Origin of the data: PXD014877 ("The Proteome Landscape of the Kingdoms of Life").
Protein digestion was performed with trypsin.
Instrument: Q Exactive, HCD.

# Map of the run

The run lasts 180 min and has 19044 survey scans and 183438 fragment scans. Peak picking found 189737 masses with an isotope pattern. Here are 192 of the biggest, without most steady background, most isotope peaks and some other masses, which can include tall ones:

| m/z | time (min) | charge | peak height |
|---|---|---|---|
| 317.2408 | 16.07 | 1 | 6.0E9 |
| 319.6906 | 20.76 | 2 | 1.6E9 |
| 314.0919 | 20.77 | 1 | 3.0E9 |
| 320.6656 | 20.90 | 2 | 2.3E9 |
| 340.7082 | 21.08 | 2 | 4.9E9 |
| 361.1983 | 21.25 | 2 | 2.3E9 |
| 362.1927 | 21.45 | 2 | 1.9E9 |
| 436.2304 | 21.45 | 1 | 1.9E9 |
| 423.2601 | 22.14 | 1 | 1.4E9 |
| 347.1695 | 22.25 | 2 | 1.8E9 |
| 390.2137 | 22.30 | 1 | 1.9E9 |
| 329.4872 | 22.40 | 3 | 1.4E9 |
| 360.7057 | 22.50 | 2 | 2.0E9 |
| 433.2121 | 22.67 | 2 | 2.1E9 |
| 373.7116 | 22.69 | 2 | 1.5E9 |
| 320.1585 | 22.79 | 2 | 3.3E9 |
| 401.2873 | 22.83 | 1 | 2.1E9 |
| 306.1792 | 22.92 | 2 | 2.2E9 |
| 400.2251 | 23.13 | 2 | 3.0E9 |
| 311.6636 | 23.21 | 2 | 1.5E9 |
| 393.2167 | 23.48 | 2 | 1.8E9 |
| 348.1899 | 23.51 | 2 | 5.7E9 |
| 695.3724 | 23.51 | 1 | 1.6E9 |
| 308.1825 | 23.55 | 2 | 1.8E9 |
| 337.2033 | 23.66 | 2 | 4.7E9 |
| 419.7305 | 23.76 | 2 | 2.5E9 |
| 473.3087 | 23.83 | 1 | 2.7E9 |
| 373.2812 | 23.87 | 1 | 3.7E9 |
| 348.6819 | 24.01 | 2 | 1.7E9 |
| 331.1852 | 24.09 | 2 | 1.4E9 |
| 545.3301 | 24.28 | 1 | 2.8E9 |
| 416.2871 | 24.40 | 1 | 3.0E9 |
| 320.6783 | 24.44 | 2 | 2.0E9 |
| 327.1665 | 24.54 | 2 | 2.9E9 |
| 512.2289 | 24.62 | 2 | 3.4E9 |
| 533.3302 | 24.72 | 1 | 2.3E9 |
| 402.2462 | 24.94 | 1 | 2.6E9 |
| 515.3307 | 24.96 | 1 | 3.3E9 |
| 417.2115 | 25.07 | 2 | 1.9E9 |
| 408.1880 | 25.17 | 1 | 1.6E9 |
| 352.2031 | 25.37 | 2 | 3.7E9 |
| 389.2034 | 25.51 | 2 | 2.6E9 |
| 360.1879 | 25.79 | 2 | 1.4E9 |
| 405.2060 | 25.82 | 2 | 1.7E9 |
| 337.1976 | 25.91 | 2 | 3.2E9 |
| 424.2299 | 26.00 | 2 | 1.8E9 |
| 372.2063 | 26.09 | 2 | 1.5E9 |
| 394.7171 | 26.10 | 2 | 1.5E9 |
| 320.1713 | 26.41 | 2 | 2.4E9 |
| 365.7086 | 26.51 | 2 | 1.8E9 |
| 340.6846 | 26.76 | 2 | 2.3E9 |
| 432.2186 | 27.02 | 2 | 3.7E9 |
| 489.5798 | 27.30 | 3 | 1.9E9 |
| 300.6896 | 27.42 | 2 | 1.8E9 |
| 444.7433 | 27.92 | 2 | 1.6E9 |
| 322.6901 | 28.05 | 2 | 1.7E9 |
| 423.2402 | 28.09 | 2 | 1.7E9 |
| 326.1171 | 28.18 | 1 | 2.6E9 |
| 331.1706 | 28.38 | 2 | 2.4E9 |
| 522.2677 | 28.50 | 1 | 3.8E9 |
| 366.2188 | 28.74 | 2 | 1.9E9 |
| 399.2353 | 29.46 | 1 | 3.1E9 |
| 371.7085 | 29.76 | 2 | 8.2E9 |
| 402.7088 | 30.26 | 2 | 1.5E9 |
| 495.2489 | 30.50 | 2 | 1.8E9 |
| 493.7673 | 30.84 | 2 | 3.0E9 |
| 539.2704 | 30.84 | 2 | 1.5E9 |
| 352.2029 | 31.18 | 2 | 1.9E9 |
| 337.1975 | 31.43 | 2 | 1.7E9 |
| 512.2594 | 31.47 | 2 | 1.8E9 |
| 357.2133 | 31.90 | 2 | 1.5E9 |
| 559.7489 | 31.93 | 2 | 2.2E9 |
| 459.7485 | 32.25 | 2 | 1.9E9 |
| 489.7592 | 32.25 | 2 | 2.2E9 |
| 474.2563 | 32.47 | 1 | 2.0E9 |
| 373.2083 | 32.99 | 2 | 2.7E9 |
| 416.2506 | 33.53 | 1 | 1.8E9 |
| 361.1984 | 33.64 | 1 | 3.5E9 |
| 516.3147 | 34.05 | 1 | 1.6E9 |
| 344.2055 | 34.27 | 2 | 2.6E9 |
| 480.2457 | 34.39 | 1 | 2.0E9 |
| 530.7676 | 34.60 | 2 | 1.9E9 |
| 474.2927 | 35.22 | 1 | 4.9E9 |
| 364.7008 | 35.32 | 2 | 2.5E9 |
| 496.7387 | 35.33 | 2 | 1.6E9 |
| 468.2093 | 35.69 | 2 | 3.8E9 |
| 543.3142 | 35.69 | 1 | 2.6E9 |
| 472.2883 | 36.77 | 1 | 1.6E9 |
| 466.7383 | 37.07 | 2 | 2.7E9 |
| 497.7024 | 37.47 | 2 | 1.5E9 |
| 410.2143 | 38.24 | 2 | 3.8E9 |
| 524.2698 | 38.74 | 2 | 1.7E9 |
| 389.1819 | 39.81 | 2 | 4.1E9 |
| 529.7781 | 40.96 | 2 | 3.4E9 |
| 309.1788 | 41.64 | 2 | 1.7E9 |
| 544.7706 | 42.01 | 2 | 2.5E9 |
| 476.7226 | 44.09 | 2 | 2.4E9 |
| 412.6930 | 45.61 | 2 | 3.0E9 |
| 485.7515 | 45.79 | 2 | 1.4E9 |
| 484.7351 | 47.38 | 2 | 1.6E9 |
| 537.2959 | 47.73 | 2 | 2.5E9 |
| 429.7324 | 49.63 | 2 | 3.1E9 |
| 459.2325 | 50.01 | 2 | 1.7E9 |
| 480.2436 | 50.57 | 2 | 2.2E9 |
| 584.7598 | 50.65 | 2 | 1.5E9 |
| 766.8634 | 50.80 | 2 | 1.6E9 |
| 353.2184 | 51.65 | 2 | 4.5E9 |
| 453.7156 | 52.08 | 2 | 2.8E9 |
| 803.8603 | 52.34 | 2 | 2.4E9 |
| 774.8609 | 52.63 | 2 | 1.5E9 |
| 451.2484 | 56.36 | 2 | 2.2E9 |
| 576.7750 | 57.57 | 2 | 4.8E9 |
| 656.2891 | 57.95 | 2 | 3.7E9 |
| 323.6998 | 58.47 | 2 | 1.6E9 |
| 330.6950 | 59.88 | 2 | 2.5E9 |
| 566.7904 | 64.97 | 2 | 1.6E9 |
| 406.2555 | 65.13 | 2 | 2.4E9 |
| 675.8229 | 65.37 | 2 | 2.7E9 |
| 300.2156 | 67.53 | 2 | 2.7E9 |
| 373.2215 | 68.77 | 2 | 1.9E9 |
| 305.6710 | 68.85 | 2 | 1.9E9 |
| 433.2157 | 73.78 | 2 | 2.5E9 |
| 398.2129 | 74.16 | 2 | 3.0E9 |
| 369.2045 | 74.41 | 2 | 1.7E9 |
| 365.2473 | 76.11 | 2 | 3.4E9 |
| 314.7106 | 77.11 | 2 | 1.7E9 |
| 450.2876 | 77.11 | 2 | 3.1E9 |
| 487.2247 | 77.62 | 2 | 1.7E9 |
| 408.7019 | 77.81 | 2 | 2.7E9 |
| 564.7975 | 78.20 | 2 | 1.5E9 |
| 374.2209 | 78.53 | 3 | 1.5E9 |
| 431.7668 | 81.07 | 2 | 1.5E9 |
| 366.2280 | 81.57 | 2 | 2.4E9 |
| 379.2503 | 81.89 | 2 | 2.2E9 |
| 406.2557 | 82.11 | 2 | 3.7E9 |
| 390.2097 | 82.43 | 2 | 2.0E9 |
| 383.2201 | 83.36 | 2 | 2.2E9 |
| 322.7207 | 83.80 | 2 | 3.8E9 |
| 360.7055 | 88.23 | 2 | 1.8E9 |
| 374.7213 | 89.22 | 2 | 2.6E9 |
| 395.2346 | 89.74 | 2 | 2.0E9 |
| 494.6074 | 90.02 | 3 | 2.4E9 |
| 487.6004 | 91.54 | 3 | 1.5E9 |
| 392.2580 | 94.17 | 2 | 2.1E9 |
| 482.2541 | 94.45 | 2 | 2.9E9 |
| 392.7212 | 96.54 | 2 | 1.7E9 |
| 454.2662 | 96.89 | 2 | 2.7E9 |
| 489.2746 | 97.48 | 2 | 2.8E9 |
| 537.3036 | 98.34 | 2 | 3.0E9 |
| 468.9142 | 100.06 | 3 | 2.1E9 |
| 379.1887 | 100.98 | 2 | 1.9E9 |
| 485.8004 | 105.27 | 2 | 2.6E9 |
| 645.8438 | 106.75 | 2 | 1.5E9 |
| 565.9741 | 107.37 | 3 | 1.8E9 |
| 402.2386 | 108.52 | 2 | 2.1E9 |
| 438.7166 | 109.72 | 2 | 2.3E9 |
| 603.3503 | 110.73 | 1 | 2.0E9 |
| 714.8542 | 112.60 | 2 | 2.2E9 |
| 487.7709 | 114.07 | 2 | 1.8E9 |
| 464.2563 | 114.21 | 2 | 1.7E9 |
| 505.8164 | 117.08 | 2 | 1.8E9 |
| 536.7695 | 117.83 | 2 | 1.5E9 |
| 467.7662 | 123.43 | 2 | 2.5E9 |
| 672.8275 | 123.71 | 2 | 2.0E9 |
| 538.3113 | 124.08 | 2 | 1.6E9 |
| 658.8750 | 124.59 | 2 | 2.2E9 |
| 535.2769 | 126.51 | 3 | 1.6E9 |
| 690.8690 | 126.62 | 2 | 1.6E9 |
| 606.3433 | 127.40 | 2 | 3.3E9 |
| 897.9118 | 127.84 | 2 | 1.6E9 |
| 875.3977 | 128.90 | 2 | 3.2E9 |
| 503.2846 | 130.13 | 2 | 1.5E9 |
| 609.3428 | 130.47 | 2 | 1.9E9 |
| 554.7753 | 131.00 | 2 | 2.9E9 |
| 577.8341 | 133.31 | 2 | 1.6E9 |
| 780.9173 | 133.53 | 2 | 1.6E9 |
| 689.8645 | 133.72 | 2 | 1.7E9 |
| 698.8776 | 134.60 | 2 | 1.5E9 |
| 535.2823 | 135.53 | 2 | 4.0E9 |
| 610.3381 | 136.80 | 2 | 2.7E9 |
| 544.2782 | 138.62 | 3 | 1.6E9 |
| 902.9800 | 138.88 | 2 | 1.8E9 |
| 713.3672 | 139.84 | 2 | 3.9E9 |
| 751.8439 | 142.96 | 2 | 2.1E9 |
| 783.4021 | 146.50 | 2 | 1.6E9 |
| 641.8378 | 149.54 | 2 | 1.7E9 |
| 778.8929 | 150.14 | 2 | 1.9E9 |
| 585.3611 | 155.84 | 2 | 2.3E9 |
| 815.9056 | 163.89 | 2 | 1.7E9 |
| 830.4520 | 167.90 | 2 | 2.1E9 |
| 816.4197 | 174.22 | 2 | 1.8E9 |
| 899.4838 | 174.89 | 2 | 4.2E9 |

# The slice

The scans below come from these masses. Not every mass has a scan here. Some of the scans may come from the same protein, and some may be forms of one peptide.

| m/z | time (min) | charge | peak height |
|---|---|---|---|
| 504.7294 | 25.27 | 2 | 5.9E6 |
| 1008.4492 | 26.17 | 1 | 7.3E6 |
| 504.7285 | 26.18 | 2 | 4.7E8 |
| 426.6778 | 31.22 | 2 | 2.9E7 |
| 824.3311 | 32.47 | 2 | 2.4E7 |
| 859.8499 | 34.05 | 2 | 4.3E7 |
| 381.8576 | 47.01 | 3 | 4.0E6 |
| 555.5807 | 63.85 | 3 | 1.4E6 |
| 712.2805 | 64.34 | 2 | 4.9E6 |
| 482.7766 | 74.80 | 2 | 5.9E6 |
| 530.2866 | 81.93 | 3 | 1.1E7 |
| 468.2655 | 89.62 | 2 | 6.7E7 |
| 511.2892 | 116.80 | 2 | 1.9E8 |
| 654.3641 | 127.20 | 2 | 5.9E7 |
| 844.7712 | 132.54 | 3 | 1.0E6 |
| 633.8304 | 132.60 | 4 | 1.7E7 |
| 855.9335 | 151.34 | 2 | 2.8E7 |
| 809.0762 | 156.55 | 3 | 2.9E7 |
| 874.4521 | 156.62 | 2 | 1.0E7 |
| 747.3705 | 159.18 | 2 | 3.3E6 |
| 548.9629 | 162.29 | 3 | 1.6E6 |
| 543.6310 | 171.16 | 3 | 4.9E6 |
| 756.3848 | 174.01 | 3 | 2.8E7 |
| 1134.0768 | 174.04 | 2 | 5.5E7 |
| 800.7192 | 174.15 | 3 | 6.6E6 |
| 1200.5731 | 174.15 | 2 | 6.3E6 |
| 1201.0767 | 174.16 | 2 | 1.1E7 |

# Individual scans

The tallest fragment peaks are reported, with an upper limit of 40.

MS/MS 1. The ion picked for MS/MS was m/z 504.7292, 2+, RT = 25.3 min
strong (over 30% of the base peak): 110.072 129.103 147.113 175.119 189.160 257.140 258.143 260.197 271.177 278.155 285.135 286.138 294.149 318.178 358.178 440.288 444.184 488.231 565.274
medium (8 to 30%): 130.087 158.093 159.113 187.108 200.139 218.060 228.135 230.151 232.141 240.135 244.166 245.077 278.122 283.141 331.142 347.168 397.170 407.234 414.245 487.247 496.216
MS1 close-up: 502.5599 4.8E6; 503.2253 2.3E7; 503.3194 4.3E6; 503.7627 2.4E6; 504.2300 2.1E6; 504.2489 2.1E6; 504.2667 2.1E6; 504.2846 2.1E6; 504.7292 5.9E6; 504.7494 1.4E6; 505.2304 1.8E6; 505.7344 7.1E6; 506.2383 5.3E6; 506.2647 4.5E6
Ranking:
1. RGDDAFGDR, probable
Source protein: Eukaryotic translation initiation factor 4B (EIF4B, A0A8V0ZQ22)
Fragment assignments: 158.093 (y1-NH3), 175.119 (y1), 283.141 (y5^2), 347.168 (y3), 444.184 (b4), 496.216 (parent-NH3^2), 565.274 (y5)

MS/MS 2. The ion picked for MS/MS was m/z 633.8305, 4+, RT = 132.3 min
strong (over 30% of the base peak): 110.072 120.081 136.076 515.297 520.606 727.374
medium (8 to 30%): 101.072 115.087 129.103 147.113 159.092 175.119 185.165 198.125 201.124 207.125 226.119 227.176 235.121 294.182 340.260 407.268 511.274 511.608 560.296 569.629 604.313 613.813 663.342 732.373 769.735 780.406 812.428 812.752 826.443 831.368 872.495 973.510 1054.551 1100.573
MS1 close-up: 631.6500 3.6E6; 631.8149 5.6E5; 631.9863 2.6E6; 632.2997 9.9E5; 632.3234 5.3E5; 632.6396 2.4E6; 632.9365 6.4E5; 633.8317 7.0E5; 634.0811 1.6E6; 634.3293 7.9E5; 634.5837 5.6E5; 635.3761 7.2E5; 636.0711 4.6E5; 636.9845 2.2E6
Ranking:
1. PQLYRPEDVQVPHFVPDTPAAR, probable
Source protein: N-sulfoglucosamine sulfohydrolase (SGSH, A0A8V1AHD9)
Fragment assignments: 101.072 (imm(Q)), 110.072 (imm(H)), 120.081 (imm(F)), 136.076 (imm(Y)), 175.119 (y1), 198.125 (a2), 207.125 (int(PH-CO)), 226.119 (b2), 235.121 (int(PH)), 515.297 (y5), 520.606 (b13^3), 569.629 (b14^3), 604.313 (y11^2), 613.813 (b10^2), 663.342 (b11^2), 727.374 (y7), 769.735 (y20^3), 780.406 (b13^2), 812.428 (y21^3), 826.443 (y8), 973.510 (y9)

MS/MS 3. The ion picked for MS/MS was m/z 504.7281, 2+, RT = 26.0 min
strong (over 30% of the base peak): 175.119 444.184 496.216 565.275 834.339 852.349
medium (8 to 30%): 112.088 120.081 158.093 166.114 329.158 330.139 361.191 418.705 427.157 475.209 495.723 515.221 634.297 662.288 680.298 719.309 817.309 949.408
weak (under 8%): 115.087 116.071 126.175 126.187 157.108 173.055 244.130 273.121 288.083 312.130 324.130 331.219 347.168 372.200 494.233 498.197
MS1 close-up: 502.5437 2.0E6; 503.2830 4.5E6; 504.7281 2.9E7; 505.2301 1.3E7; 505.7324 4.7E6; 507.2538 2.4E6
Same precursor as scan 1. The peaks in common include that scan's b4, y1, y3 and y5.
Ranking:
1. RGDDAFGDR, confident
Source protein: Eukaryotic translation initiation factor 4B (EIF4B, A0A8V0ZQ22)
Fragment assignments: 112.088 (imm(R-NH3)), 120.081 (imm(F)), 157.108 (y1-H2O), 158.093 (y1-NH3), 173.055 (int(GD)), 175.119 (y1), 273.121 (y2-NH3), 288.083 (int(GDD)), 312.130 (b3-NH3), 329.158 (b3), 330.139 (y3-NH3), 347.168 (y3), 427.157 (b4-NH3), 444.184 (b4), 494.233 (y4), 495.723 (parent-H2O^2), 496.216 (parent-NH3^2), 498.197 (b5-NH3), 515.221 (b5), 565.275 (y5), 634.297 (a6), 662.288 (b6), 680.298 (y6), 719.309 (b7), 817.309 (b8-NH3), 834.339 (b8), 852.349 (y8)

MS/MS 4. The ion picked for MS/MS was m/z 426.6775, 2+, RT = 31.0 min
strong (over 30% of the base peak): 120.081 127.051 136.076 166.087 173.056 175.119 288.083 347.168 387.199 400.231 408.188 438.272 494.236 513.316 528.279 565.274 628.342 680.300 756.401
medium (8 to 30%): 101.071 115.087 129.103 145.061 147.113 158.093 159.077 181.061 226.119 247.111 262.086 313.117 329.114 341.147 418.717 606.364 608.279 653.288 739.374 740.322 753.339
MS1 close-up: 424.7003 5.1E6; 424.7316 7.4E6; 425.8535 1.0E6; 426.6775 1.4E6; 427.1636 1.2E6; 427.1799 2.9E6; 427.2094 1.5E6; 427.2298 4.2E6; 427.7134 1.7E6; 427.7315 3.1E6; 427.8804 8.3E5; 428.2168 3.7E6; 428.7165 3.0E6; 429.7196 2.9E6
Against scan 3, the neutral mass is about 156.10 Da lighter. Recurring here: scan 3's y1, y3, y4, y5 and y6. Moved by the same mass: scan 3's b3 to 173.056 (b2 here), b4 to 288.083 (b3 here).
Ranking:
1. GDDAFGDR, confident
Source protein: Eukaryotic translation initiation factor 4B (EIF4B, A0A8V0ZQ22)
Fragment assignments: 120.081 (imm(F)), 145.061 (a2), 158.093 (y1-NH3), 173.056 (b2), 175.119 (y1), 288.083 (b3), 347.168 (y3), 494.236 (y4), 565.274 (y5), 680.300 (y6)

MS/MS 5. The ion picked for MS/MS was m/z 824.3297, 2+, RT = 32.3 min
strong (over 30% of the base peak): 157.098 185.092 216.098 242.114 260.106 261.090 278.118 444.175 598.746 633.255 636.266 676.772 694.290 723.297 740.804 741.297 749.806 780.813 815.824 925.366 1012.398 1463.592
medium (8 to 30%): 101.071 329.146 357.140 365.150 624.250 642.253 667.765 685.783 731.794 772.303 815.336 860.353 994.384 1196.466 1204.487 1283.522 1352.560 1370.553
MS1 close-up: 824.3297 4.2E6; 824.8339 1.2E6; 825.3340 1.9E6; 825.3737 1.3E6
Ranking:
1. SPGSDSEQHSPSSSQM, confident
Source protein: Eukaryotic translation initiation factor 4B (EIF4B, A0A8V0ZQ22)
Fragment assignments: 101.071 (imm(Q)), 157.098 (a2), 185.092 (b2), 216.098 (int(SQ)), 242.114 (b3), 260.106 (y2-H2O), 261.090 (y2-NH3), 278.118 (y2), 329.146 (b4), 357.140 (int(PGSD)), 365.150 (y3), 444.175 (b5), 598.746 (b12^2), 633.255 (b13-H2O^2), 636.266 (y6), 642.253 (b13^2), 676.772 (b14-H2O^2), 685.783 (b14^2), 723.297 (y7), 740.804 (b15-H2O^2), 741.297 (b15-NH3^2), 749.806 (b15^2), 772.303 (y15-NH3^2), 780.813 (y15^2), 815.336 (parent-H2O^2), 815.824 (parent-NH3^2), 860.353 (y8), 925.366 (b9), 994.384 (b10-H2O), 1012.398 (b10), 1204.487 (y11), 1283.522 (b13), 1370.553 (b14), 1463.592 (y14)

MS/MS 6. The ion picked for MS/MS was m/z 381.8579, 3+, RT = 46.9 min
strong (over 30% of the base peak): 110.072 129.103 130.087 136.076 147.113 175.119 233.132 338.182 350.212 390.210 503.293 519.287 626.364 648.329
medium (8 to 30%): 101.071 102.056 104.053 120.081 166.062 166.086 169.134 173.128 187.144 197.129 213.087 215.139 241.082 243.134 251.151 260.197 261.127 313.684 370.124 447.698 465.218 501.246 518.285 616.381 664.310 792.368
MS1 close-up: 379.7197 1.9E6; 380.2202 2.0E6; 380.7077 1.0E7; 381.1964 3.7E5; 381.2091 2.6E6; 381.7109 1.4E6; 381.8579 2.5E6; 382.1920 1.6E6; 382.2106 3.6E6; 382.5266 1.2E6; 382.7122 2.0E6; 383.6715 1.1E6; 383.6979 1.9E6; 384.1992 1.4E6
Ranking:
1. TLHQYYYR, confident
Source protein: N-sulfoglucosamine sulfohydrolase (SGSH, A0A8V1AHD9)
Fragment assignments: 101.071 (imm(Q)), 110.072 (imm(H)), 136.076 (imm(Y)), 175.119 (y1), 187.144 (a2), 197.129 (b2-H2O), 215.139 (b2), 338.182 (y2), 465.218 (y6^2), 501.246 (y3), 664.310 (y4), 792.368 (y5)

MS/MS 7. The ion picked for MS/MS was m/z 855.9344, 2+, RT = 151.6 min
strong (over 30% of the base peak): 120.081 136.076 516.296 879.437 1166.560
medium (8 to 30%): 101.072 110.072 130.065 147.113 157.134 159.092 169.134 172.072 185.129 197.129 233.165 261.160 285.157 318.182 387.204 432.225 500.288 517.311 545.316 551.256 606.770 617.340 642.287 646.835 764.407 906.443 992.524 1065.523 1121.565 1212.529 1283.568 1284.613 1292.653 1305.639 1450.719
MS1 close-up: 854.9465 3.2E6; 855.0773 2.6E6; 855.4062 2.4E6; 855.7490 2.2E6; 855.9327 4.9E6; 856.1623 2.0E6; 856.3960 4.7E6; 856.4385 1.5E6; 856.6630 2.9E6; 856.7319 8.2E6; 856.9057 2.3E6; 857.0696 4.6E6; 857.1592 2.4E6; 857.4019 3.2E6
Ranking:
1. FLGNLPYDVTEDSIK, probable
Source protein: Eukaryotic translation initiation factor 4B (EIF4B, A0A8V0ZQ22)
Fragment assignments: 120.081 (imm(F)), 136.076 (imm(Y)), 147.113 (y1), 172.072 (int(GN)), 233.165 (a2), 261.160 (b2), 285.157 (int(LGN)), 318.182 (b3), 387.204 (y7-H2O^2), 432.225 (b4), 906.443 (y8), 1166.560 (y10), 1450.719 (y13)

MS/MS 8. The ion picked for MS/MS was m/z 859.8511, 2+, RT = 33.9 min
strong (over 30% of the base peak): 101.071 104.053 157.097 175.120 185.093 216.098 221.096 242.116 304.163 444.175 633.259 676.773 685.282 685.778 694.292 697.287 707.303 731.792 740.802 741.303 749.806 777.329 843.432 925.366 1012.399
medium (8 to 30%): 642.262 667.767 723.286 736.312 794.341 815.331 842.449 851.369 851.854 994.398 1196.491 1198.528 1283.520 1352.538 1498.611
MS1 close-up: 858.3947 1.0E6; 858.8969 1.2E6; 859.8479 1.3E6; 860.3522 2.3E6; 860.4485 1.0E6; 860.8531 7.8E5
Relative to scan 5, this peptide measures about 71.04 Da heavier. Recurring here: scan 5's b3, b5, b9, b10, b13, b13^2, b14^2 and b15^2. Moved by the same mass: scan 5's y6 to 707.303 (y7 here), y7 to 794.341 (y8 here).
Ranking:
1. SPGSDSEQHSPSSSQMA, confident
Source protein: Eukaryotic translation initiation factor 4B (EIF4B, A0A8V0ZQ22)
Fragment assignments: 101.071 (imm(Q)), 104.053 (imm(M)), 157.097 (a2), 185.093 (b2), 216.098 (int(SQ)), 221.096 (y2), 242.116 (b3), 444.175 (b5), 633.259 (b13-H2O^2), 642.262 (b13^2), 676.773 (b14-H2O^2), 685.778 (b14^2), 707.303 (y7), 740.802 (b15-H2O^2), 741.303 (b15-NH3^2), 749.806 (b15^2), 794.341 (y8), 815.331 (b16^2), 925.366 (b9), 994.398 (b10-H2O), 1012.399 (b10), 1196.491 (b12), 1283.520 (b13), 1352.538 (b14-H2O), 1498.611 (b15)

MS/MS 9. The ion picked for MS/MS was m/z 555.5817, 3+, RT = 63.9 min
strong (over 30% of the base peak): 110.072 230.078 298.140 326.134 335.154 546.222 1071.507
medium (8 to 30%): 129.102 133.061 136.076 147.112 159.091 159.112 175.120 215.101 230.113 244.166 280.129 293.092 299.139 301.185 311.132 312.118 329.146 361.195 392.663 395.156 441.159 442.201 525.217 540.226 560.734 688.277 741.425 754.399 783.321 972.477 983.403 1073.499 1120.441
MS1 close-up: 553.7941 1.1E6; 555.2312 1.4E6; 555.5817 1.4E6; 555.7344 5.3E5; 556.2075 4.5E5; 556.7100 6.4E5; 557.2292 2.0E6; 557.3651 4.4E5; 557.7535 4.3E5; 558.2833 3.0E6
Ranking:
1. VSTAWHSNDDDVYR, probable
Source protein: Eukaryotic translation initiation factor 4B (EIF4B, A0A8V0ZQ22)
Fragment assignments: 110.072 (imm(H)), 136.076 (imm(Y)), 159.091 (imm(W)), 159.112 (a2), 175.120 (y1), 442.201 (b8^2), 525.217 (int(WHSN)), 560.734 (y9^2), 783.321 (y13^2), 983.403 (y8)

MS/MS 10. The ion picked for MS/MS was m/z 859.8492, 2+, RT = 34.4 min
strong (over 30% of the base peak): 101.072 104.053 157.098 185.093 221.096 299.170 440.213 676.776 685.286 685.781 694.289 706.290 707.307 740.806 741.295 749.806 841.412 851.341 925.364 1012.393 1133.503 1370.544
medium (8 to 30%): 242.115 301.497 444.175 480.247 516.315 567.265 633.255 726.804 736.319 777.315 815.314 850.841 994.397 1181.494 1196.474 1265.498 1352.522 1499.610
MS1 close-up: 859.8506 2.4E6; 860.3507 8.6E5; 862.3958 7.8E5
Same precursor as scan 8. The peaks in common include that scan's b9, b10, b12, b14^2, b15^2, b16^2, y2 and y7.
Ranking:
1. SPGSDSEQHSPSSSQMA, confident
Source protein: Eukaryotic translation initiation factor 4B (EIF4B, A0A8V0ZQ22)
Fragment assignments: 101.072 (imm(Q)), 104.053 (imm(M)), 157.098 (a2), 185.093 (b2), 221.096 (y2), 242.115 (b3), 444.175 (b5), 633.255 (b13-H2O^2), 676.776 (b14-H2O^2), 685.781 (b14^2), 707.307 (y7), 740.806 (b15-H2O^2), 741.295 (b15-NH3^2), 749.806 (b15^2), 777.315 (y8-NH3), 815.314 (b16^2), 850.841 (parent-H2O^2), 851.341 (parent-NH3^2), 925.364 (b9), 994.397 (b10-H2O), 1012.393 (b10), 1196.474 (b12), 1265.498 (b13-H2O), 1352.522 (b14-H2O), 1370.544 (b14)

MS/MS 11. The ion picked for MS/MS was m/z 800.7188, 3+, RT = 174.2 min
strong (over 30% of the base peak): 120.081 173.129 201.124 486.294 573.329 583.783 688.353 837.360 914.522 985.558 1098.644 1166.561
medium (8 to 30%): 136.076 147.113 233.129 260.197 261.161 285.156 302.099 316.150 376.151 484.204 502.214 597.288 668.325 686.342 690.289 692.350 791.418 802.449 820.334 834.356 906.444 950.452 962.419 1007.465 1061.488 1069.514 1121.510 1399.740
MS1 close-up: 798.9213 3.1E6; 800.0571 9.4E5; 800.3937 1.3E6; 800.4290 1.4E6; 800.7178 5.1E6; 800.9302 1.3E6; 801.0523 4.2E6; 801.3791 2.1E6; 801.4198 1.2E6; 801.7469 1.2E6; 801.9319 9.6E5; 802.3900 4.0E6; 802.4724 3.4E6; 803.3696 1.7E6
Compared with scan 7, this peptide measures about 689.28 Da heavier. Recurring here: scan 7's y1, y8 and y10. Shifted by that mass: scan 7's b2 to 950.452 (b8 here), b3 to 1007.465 (b9 here), b4 to 1121.510 (b10 here).
Ranking:
1. C[Carbamidomethyl]PPYTAFLGNLPYDVTEDSIK, confident
Source protein: Eukaryotic translation initiation factor 4B (EIF4B, A0A8V0ZQ22)
Fragment assignments: 120.081 (imm(F)), 136.076 (imm(Y)), 147.113 (y1), 260.197 (y2), 261.161 (int(FL)), 285.156 (int(LGN)), 376.151 (int(PYD)), 583.783 (y10^2), 690.289 (b6), 692.350 (y6), 791.418 (y7), 837.360 (b7), 906.444 (y8), 950.452 (b8), 1007.465 (b9), 1069.514 (y9), 1121.510 (b10), 1166.561 (y10)
Likely co-fragmented peptide: SLDDALALLDSPELK (2+), giving 201.124 (b2), 316.150 (b3), 486.294 (y4), 502.214 (b5), 573.329 (y5), 688.353 (y6), 914.522 (y8), 985.558 (y9), 1098.644 (y10), 1399.740 (y13)

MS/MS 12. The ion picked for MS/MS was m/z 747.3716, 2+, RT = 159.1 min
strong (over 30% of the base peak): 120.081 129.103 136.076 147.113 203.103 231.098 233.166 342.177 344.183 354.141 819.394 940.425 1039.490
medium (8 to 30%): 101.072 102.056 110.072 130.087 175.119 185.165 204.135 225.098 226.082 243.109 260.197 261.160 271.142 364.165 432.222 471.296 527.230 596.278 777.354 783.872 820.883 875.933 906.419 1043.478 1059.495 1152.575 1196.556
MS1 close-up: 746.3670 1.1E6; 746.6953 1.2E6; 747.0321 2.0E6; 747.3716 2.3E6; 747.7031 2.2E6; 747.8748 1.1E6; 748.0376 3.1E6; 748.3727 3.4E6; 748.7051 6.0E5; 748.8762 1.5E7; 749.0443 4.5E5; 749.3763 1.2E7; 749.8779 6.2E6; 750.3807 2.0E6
Ranking:
1. GVNAIVYMVDAADR, confident
Source protein: ARF like GTPase 8B (ARL8B, F1P0Z7)
Fragment assignments: 129.103 (a2), 136.076 (imm(Y)), 175.119 (y1), 271.142 (b3), 342.177 (b4), 432.222 (y4), 777.354 (y7), 940.425 (y8), 1039.490 (y9), 1152.575 (y10)
Likely co-fragmented peptide: TELFIAAEGIHTGQFVYC[Carbamidomethyl]GK (3+), giving 147.113 (y1), 204.135 (y2), 231.098 (b2), 344.183 (b3), 364.165 (y3), 527.230 (y4), 1059.495 (y9), 1196.556 (y10)

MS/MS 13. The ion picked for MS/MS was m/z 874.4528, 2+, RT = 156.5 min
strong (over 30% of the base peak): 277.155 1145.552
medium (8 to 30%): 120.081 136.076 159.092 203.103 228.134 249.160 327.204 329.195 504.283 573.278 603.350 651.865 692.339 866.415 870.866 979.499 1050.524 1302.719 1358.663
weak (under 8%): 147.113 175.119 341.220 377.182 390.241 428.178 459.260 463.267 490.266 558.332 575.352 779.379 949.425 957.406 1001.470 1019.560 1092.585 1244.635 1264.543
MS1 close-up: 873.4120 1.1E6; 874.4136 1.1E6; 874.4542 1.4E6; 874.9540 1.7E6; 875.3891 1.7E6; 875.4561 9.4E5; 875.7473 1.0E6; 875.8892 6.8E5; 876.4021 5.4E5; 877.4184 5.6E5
Ranking:
1. SGTAEPLLLSSPEHPGR, confident
Source protein: N-sulfoglucosamine sulfohydrolase (SGSH, A0A8V1AHD9)
Fragment assignments: 175.119 (y1), 329.195 (y3), 428.178 (b5-H2O), 651.865 (y12^2), 779.379 (y7), 866.415 (y8), 979.499 (y9), 1092.585 (y10), 1302.719 (y12)

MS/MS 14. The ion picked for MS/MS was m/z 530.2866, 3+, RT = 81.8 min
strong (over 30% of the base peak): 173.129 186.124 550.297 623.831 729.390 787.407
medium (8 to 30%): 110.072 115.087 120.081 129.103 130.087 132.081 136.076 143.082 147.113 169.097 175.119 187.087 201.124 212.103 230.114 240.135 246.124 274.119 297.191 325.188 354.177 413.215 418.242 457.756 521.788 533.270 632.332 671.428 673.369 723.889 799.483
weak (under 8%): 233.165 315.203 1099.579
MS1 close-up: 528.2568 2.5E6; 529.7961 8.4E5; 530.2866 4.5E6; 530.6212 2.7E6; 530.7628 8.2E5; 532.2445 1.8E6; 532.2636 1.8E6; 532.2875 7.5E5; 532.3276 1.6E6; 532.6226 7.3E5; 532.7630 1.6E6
Ranking:
1. AASIFGGAK[Carbamidomethyl]PVDTAAR, probable
Source protein: Eukaryotic translation initiation factor 4B (EIF4B, A0A8V0ZQ22)
Fragment assignments: 115.087 (a2), 120.081 (imm(F)), 143.082 (b2), 173.129 (int(SI-CO)), 175.119 (y1), 201.124 (int(SI)), 212.103 (b3-H2O), 230.114 (b3), 325.188 (b4-H2O), 418.242 (y4), 457.756 (y8^2), 521.788 (y10^2), 533.270 (y5), 550.297 (y11^2), 623.831 (y12^2), 632.332 (y6), 723.889 (y14^2), 729.390 (y7), 1099.579 (y11)

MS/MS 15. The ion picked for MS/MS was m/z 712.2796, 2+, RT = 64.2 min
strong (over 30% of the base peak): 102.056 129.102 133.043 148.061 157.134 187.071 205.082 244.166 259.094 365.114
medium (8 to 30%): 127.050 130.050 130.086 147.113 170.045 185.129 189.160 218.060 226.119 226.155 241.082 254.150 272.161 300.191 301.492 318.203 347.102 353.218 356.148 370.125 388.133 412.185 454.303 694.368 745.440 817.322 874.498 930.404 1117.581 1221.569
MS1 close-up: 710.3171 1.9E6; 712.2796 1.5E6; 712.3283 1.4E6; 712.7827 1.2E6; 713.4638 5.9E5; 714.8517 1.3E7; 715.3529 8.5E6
Ranking:
1. ALSVDGEEEEC[Carbamidomethyl]GE, confident
Source protein: Eukaryotic translation initiation factor 4B (EIF4B, A0A8V0ZQ22)
Fragment assignments: 102.056 (imm(E)), 130.050 (y1-H2O), 133.043 (imm(C(cam))), 148.061 (y1), 157.134 (a2), 185.129 (b2), 187.071 (y2-H2O), 205.082 (y2), 218.060 (int(C[Carbamidomethyl]G)), 241.082 (int(EE-H2O)), 244.166 (a3), 254.150 (b3-H2O), 259.094 (int(EE)), 272.161 (b3), 300.191 (int(LSV)), 347.102 (y3-H2O), 353.218 (b4-H2O), 365.114 (y3), 370.125 (int(EEE-H2O)), 388.133 (int(EEE)), 930.404 (b9)

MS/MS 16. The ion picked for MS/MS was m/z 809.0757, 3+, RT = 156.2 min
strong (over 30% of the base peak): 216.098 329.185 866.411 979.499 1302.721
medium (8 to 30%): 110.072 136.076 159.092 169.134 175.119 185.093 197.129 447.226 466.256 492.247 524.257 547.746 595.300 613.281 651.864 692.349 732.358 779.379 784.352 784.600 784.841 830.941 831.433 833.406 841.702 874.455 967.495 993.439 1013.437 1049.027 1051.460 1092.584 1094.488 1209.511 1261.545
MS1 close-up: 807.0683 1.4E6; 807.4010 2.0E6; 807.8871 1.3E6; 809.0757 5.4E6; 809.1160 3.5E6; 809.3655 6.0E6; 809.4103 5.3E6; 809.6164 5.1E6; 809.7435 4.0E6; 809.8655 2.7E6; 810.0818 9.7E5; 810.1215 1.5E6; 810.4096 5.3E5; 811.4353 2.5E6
Relative to scan 13, this peptide measures about 677.31 Da heavier. Shared peaks include that scan's y1, y7, y8, y9, y10, y12 and y12^2.
Ranking:
1. TNLYWSGTAEPLLLSSPEHPGR, confident
Source protein: N-sulfoglucosamine sulfohydrolase (SGSH, A0A8V1AHD9)
Fragment assignments: 110.072 (imm(H)), 136.076 (imm(Y)), 159.092 (imm(W)), 175.119 (y1), 185.093 (int(SP)), 216.098 (b2), 329.185 (b3), 466.256 (y4), 492.247 (b4), 595.300 (y5), 651.864 (y12^2), 692.349 (y6), 779.379 (y7), 830.941 (y16^2), 866.411 (y8), 874.455 (y17^2), 967.495 (y18^2), 979.499 (y9), 1049.027 (b19^2), 1092.584 (y10), 1302.721 (y12)

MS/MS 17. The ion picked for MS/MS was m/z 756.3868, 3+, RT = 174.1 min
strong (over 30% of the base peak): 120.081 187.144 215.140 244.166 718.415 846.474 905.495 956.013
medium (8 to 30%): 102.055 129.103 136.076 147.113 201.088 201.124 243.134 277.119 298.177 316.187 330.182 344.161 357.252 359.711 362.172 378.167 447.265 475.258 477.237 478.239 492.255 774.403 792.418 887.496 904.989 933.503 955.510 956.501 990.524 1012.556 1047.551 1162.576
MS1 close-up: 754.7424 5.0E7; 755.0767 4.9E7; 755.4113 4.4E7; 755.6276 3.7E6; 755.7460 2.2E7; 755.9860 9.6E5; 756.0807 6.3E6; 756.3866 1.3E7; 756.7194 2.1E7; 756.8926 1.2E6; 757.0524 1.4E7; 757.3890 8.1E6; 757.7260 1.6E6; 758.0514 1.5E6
Ranking:
1. TLTLTDFLAEDGGSGAPTYIPK, confident
Source protein: Eukaryotic translation initiation factor 4B (EIF4B, A0A8V0ZQ22)
Fragment assignments: 102.055 (imm(E)), 120.081 (imm(F)), 129.103 (y1-H2O), 136.076 (imm(Y)), 147.113 (y1), 187.144 (a2), 201.088 (int(AE)), 215.140 (b2), 244.166 (y2), 298.177 (b3-H2O), 316.187 (b3), 344.161 (int(PTY-H2O)), 357.252 (y3), 359.711 (y6^2), 362.172 (int(PTY)), 475.258 (int(PTYI)), 477.237 (int(LTDF)), 718.415 (y6), 774.403 (b7-H2O), 792.418 (b7), 846.474 (y8), 887.496 (b8-H2O), 905.495 (b8), 933.503 (y9), 990.524 (y10), 1047.551 (y11), 1162.576 (y12)

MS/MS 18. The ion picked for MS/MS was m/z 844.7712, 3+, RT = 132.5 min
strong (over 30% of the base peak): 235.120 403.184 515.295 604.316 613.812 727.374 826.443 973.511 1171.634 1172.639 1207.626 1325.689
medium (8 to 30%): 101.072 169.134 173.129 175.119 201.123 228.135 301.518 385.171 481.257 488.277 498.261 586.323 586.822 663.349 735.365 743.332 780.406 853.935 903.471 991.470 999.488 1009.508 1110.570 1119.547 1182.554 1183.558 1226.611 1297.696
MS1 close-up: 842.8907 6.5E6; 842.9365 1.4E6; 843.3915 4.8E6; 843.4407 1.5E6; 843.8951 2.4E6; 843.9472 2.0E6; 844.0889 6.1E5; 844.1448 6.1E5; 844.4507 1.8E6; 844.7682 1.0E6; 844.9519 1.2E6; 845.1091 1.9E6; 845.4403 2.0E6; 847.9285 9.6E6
The same neutral mass as scan 2, at another charge and at about the same time. Shared peaks include that scan's b11^2, b13^2, y1, y5, y7, y8, y9 and y11^2.
Ranking:
1. PQLYRPEDVQVPHFVPDTPAAR, probable
Source protein: N-sulfoglucosamine sulfohydrolase (SGSH, A0A8V1AHD9)
Fragment assignments: 101.072 (imm(Q)), 175.119 (y1), 228.135 (int(VQ)), 235.120 (int(PH)), 385.171 (int(DTPA)), 481.257 (int(VPHF)), 498.261 (y5-NH3), 515.295 (y5), 604.316 (y11^2), 613.812 (b10^2), 663.349 (b11^2), 727.374 (y7), 780.406 (b13^2), 826.443 (y8), 853.935 (b14^2), 903.471 (b15^2), 973.511 (y9), 999.488 (b8), 1009.508 (b17^2), 1110.570 (y10), 1207.626 (y11), 1226.611 (b10), 1297.696 (a11), 1325.689 (b11)

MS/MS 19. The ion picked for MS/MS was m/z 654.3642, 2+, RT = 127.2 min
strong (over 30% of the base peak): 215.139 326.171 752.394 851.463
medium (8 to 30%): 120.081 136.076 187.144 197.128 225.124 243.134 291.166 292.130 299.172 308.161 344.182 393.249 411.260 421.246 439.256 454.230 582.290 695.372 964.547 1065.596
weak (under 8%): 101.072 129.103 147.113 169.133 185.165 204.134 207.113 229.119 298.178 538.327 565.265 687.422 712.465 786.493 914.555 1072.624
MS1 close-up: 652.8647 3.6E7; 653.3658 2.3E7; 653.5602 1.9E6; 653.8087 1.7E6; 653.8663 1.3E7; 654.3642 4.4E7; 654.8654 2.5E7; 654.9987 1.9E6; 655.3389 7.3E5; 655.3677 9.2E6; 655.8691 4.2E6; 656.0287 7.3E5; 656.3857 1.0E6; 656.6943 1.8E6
Ranking:
1. ELTLVGLQYSGK, confident
Source protein: ARF like GTPase 8B (ARL8B, F1P0Z7) (or a close relative)
Fragment assignments: 101.072 (imm(Q)), 129.103 (y1-H2O), 136.076 (imm(Y)), 147.113 (y1), 204.134 (y2), 215.139 (a2), 225.124 (b2-H2O), 243.134 (b2), 291.166 (y3), 292.130 (int(QY)), 299.172 (int(GLQ)), 326.171 (b3-H2O), 344.182 (b3), 439.256 (b4-H2O), 454.230 (y4), 538.327 (b5-H2O), 565.265 (y5-NH3), 582.290 (y5), 695.372 (y6), 752.394 (y7), 851.463 (y8), 964.547 (y9), 1065.596 (y10)

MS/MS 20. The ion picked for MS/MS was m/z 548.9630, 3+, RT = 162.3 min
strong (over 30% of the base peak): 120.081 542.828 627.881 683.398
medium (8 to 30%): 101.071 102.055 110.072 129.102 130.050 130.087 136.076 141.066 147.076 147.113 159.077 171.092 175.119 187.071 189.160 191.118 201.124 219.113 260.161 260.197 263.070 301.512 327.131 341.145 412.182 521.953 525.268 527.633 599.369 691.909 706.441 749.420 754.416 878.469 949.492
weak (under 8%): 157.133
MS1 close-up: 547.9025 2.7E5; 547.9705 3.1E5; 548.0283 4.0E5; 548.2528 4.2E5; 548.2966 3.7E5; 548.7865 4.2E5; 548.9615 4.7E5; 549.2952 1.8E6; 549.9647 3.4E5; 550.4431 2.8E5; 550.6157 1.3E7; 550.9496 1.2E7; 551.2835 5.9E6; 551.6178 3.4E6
Ranking:
1. M[Oxidation]DQGIGLVLEELRR, probable
Source protein: N-sulfoglucosamine sulfohydrolase (SGSH, A0A8V1AHD9)
Fragment assignments: 101.071 (imm(Q)), 102.055 (imm(E)), 175.119 (y1), 263.070 (b2), 327.131 (b3-CH4SO), 527.633 (parent-CH4SO^3), 542.828 (y9^2), 599.369 (y10^2), 627.881 (y11^2), 683.398 (y12-NH3^2), 691.909 (y12^2), 749.420 (y13^2)

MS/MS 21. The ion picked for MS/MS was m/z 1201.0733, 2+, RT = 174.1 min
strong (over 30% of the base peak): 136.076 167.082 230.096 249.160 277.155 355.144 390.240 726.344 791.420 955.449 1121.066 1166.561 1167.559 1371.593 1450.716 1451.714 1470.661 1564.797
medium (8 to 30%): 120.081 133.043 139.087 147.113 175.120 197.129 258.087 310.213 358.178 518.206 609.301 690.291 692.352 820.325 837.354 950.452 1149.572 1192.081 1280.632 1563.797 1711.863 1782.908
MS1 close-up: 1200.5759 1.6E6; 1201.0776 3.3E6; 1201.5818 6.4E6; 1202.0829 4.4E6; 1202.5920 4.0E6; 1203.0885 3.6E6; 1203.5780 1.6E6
Ranking:
1. C[Carbamidomethyl]PPYTAFLGN[Deamidated]LPYDVTEDSIK, unlikely
2. C[Carbamidomethyl]PPYTAFLGNLPYDVTEDSIK selected as M+1, unlikely
Source protein: Eukaryotic translation initiation factor 4B (EIF4B, A0A8V0ZQ22), if the peptide is right
Fragment assignments (first sequence): 120.081 (imm(F)), 133.043 (a1), 136.076 (imm(Y)), 147.113 (y1), 230.096 (a2), 258.087 (b2), 355.144 (b3), 358.178 (int(PPY)), 518.206 (b4), 690.291 (b6), 692.352 (y6), 726.344 (y13^2), 791.420 (y7), 837.354 (b7), 950.452 (b8), 1121.066 (y20^2), 1166.561 (y10), 1167.559 (y10 M+1), 1192.081 (parent-H2O^2), 1451.714 (y13), 1564.797 (y14), 1711.863 (y15), 1782.908 (y16)

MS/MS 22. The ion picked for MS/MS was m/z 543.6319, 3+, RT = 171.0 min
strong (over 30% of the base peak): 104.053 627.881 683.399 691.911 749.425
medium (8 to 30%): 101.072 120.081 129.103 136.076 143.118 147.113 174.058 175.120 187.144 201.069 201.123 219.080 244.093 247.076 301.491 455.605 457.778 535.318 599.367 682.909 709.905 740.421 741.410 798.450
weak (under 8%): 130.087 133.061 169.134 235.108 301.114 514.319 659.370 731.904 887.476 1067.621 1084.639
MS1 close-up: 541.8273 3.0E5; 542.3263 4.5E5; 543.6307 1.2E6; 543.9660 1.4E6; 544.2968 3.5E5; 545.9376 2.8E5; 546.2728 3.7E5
Against scan 20, this peptide measures about 15.99 Da lighter. The peaks in common include scan 20's y1, y10^2, y11^2, y12^2 and y13^2. Moved by the same mass: scan 20's b2 to 247.076.
Ranking:
1. MDQGIGLVLEELRR, confident
Source protein: N-sulfoglucosamine sulfohydrolase (SGSH, A0A8V1AHD9)
Fragment assignments: 101.072 (imm(Q)), 104.053 (imm(M)), 175.120 (y1), 219.080 (a2), 244.093 (int(DQ)), 247.076 (b2), 301.114 (int(DQG)), 457.778 (y7^2), 514.319 (y8^2), 599.367 (y10^2), 627.881 (y11^2), 682.909 (y12-H2O^2), 683.399 (y12-NH3^2), 691.911 (y12^2), 740.421 (y13-H2O^2), 749.425 (y13^2), 798.450 (y6-NH3), 1067.621 (y9-NH3), 1084.639 (y9)

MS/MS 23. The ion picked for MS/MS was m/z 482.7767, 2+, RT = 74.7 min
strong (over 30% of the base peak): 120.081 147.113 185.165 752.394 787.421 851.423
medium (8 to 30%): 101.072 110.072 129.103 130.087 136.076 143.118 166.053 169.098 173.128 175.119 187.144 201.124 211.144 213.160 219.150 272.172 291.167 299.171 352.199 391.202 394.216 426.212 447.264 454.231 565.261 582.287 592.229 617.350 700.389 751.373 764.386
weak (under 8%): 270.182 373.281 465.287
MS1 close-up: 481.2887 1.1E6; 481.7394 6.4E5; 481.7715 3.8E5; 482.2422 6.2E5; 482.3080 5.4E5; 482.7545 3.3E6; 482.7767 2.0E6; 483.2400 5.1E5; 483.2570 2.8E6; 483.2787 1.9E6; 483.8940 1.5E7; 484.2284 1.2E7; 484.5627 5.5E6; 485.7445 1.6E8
Relative to scan 19, this peptide measures about 343.17 Da lighter. Recurring here: that scan's y1, y3, y4, y5 and y7.
Ranking:
1. LVGLQYSGK, confident
Source protein: ARF like GTPase 8B (ARL8B, F1P0Z7) (or a close relative)
Fragment assignments: 101.072 (imm(Q)), 129.103 (y1-H2O), 130.087 (y1-NH3), 136.076 (imm(Y)), 147.113 (y1), 185.165 (a2), 213.160 (b2), 270.182 (b3), 291.167 (y3), 299.171 (int(GLQ)), 454.231 (y4), 565.261 (y5-NH3), 582.287 (y5), 752.394 (y7)

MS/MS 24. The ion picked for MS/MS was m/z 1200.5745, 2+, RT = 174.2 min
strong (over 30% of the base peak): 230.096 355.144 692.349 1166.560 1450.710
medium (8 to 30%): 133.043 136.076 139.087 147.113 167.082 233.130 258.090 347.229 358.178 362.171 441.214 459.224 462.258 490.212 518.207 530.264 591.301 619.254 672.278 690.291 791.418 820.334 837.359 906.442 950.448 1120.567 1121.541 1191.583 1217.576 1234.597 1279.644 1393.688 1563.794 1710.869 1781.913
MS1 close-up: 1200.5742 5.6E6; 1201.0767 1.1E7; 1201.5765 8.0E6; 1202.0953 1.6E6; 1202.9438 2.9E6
The same neutral mass as scan 11, in a different charge state and at about the same time. The peaks in common include scan 11's b6, b7, b8, y1, y6, y7, y8 and y10.
Ranking:
1. C[Carbamidomethyl]PPYTAFLGNLPYDVTEDSIK, confident
Source protein: Eukaryotic translation initiation factor 4B (EIF4B, A0A8V0ZQ22)
Fragment assignments: 133.043 (a1), 136.076 (imm(Y)), 147.113 (y1), 230.096 (a2), 258.090 (b2), 347.229 (y3), 355.144 (b3), 358.178 (int(PPY)), 362.171 (int(PYT)), 459.224 (int(PPYT)), 462.258 (y4), 490.212 (a4), 518.207 (b4), 530.264 (int(PPYTA)), 591.301 (y5), 619.254 (b5), 672.278 (b6-H2O), 690.291 (b6), 692.349 (y6), 791.418 (y7), 837.359 (b7), 906.442 (y8), 950.448 (b8), 1120.567 (y20^2), 1166.560 (y10), 1191.583 (parent-H2O^2), 1217.576 (b11-NH3), 1234.597 (b11), 1279.644 (y11), 1393.688 (y12), 1450.710 (y13), 1563.794 (y14), 1710.869 (y15), 1781.913 (y16)

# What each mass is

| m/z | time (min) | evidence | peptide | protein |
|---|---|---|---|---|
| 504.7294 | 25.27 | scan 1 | RGDDAFGDR | EIF4B |
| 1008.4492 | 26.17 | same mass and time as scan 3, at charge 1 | RGDDAFGDR | EIF4B |
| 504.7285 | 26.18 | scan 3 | RGDDAFGDR | EIF4B |
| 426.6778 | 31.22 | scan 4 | GDDAFGDR | EIF4B |
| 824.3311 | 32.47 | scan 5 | SPGSDSEQHSPSSSQM | EIF4B |
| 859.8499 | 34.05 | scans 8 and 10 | SPGSDSEQHSPSSSQMA | EIF4B |
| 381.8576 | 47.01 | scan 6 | TLHQYYYR | SGSH |
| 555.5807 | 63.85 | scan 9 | VSTAWHSNDDDVYR | EIF4B |
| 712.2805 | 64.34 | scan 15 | ALSVDGEEEEC[Carbamidomethyl]GE | EIF4B |
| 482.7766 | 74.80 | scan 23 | LVGLQYSGK | ARL8B (or a close relative) |
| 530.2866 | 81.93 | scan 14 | AASIFGGAK[Carbamidomethyl]PVDTAAR | EIF4B |
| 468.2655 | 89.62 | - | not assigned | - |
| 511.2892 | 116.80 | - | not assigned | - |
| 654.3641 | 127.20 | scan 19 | ELTLVGLQYSGK | ARL8B (or a close relative) |
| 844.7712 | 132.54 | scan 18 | PQLYRPEDVQVPHFVPDTPAAR | SGSH |
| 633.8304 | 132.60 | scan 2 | PQLYRPEDVQVPHFVPDTPAAR | SGSH |
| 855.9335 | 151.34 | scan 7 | FLGNLPYDVTEDSIK | EIF4B |
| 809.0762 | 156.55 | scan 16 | TNLYWSGTAEPLLLSSPEHPGR | SGSH |
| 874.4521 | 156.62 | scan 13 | SGTAEPLLLSSPEHPGR | SGSH |
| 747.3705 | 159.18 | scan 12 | GVNAIVYMVDAADR | ARL8B |
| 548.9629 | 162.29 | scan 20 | M[Oxidation]DQGIGLVLEELRR | SGSH |
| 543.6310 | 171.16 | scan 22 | MDQGIGLVLEELRR | SGSH |
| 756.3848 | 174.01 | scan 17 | TLTLTDFLAEDGGSGAPTYIPK | EIF4B |
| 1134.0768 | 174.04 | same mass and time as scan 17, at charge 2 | TLTLTDFLAEDGGSGAPTYIPK | EIF4B |
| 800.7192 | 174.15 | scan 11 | C[Carbamidomethyl]PPYTAFLGNLPYDVTEDSIK | EIF4B |
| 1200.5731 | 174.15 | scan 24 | C[Carbamidomethyl]PPYTAFLGNLPYDVTEDSIK | EIF4B |
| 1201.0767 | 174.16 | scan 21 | C[Carbamidomethyl]PPYTAFLGN[Deamidated]LPYDVTEDSIK (only a guess) | EIF4B, if the peptide is right |

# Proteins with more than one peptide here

- Scans 1, 3, 4, 5, 7, 8, 9, 10, 11, 14, 15, 17 and 24: 10 peptides of Eukaryotic translation initiation factor 4B (EIF4B, A0A8V0ZQ22). These scans cover residues 57-78, 95-108, 137-157, 262-270, 398-413, 537-553 and 626-638 of its 638 residues. Scan 21 may belong here too.
- Scans 2, 6, 13, 16, 18, 20 and 22: 5 peptides of N-sulfoglucosamine sulfohydrolase (SGSH, A0A8V1AHD9). These scans cover residues 286-307, 320-333, 357-378 and 500-507 of its 576 residues.
- Scans 12, 19 and 23: 3 peptides of ARF like GTPase 8B (ARL8B, F1P0Z7). These scans cover residues 22-33 and 88-101 of its 186 residues. 2 of the peptides could also come from a close relative.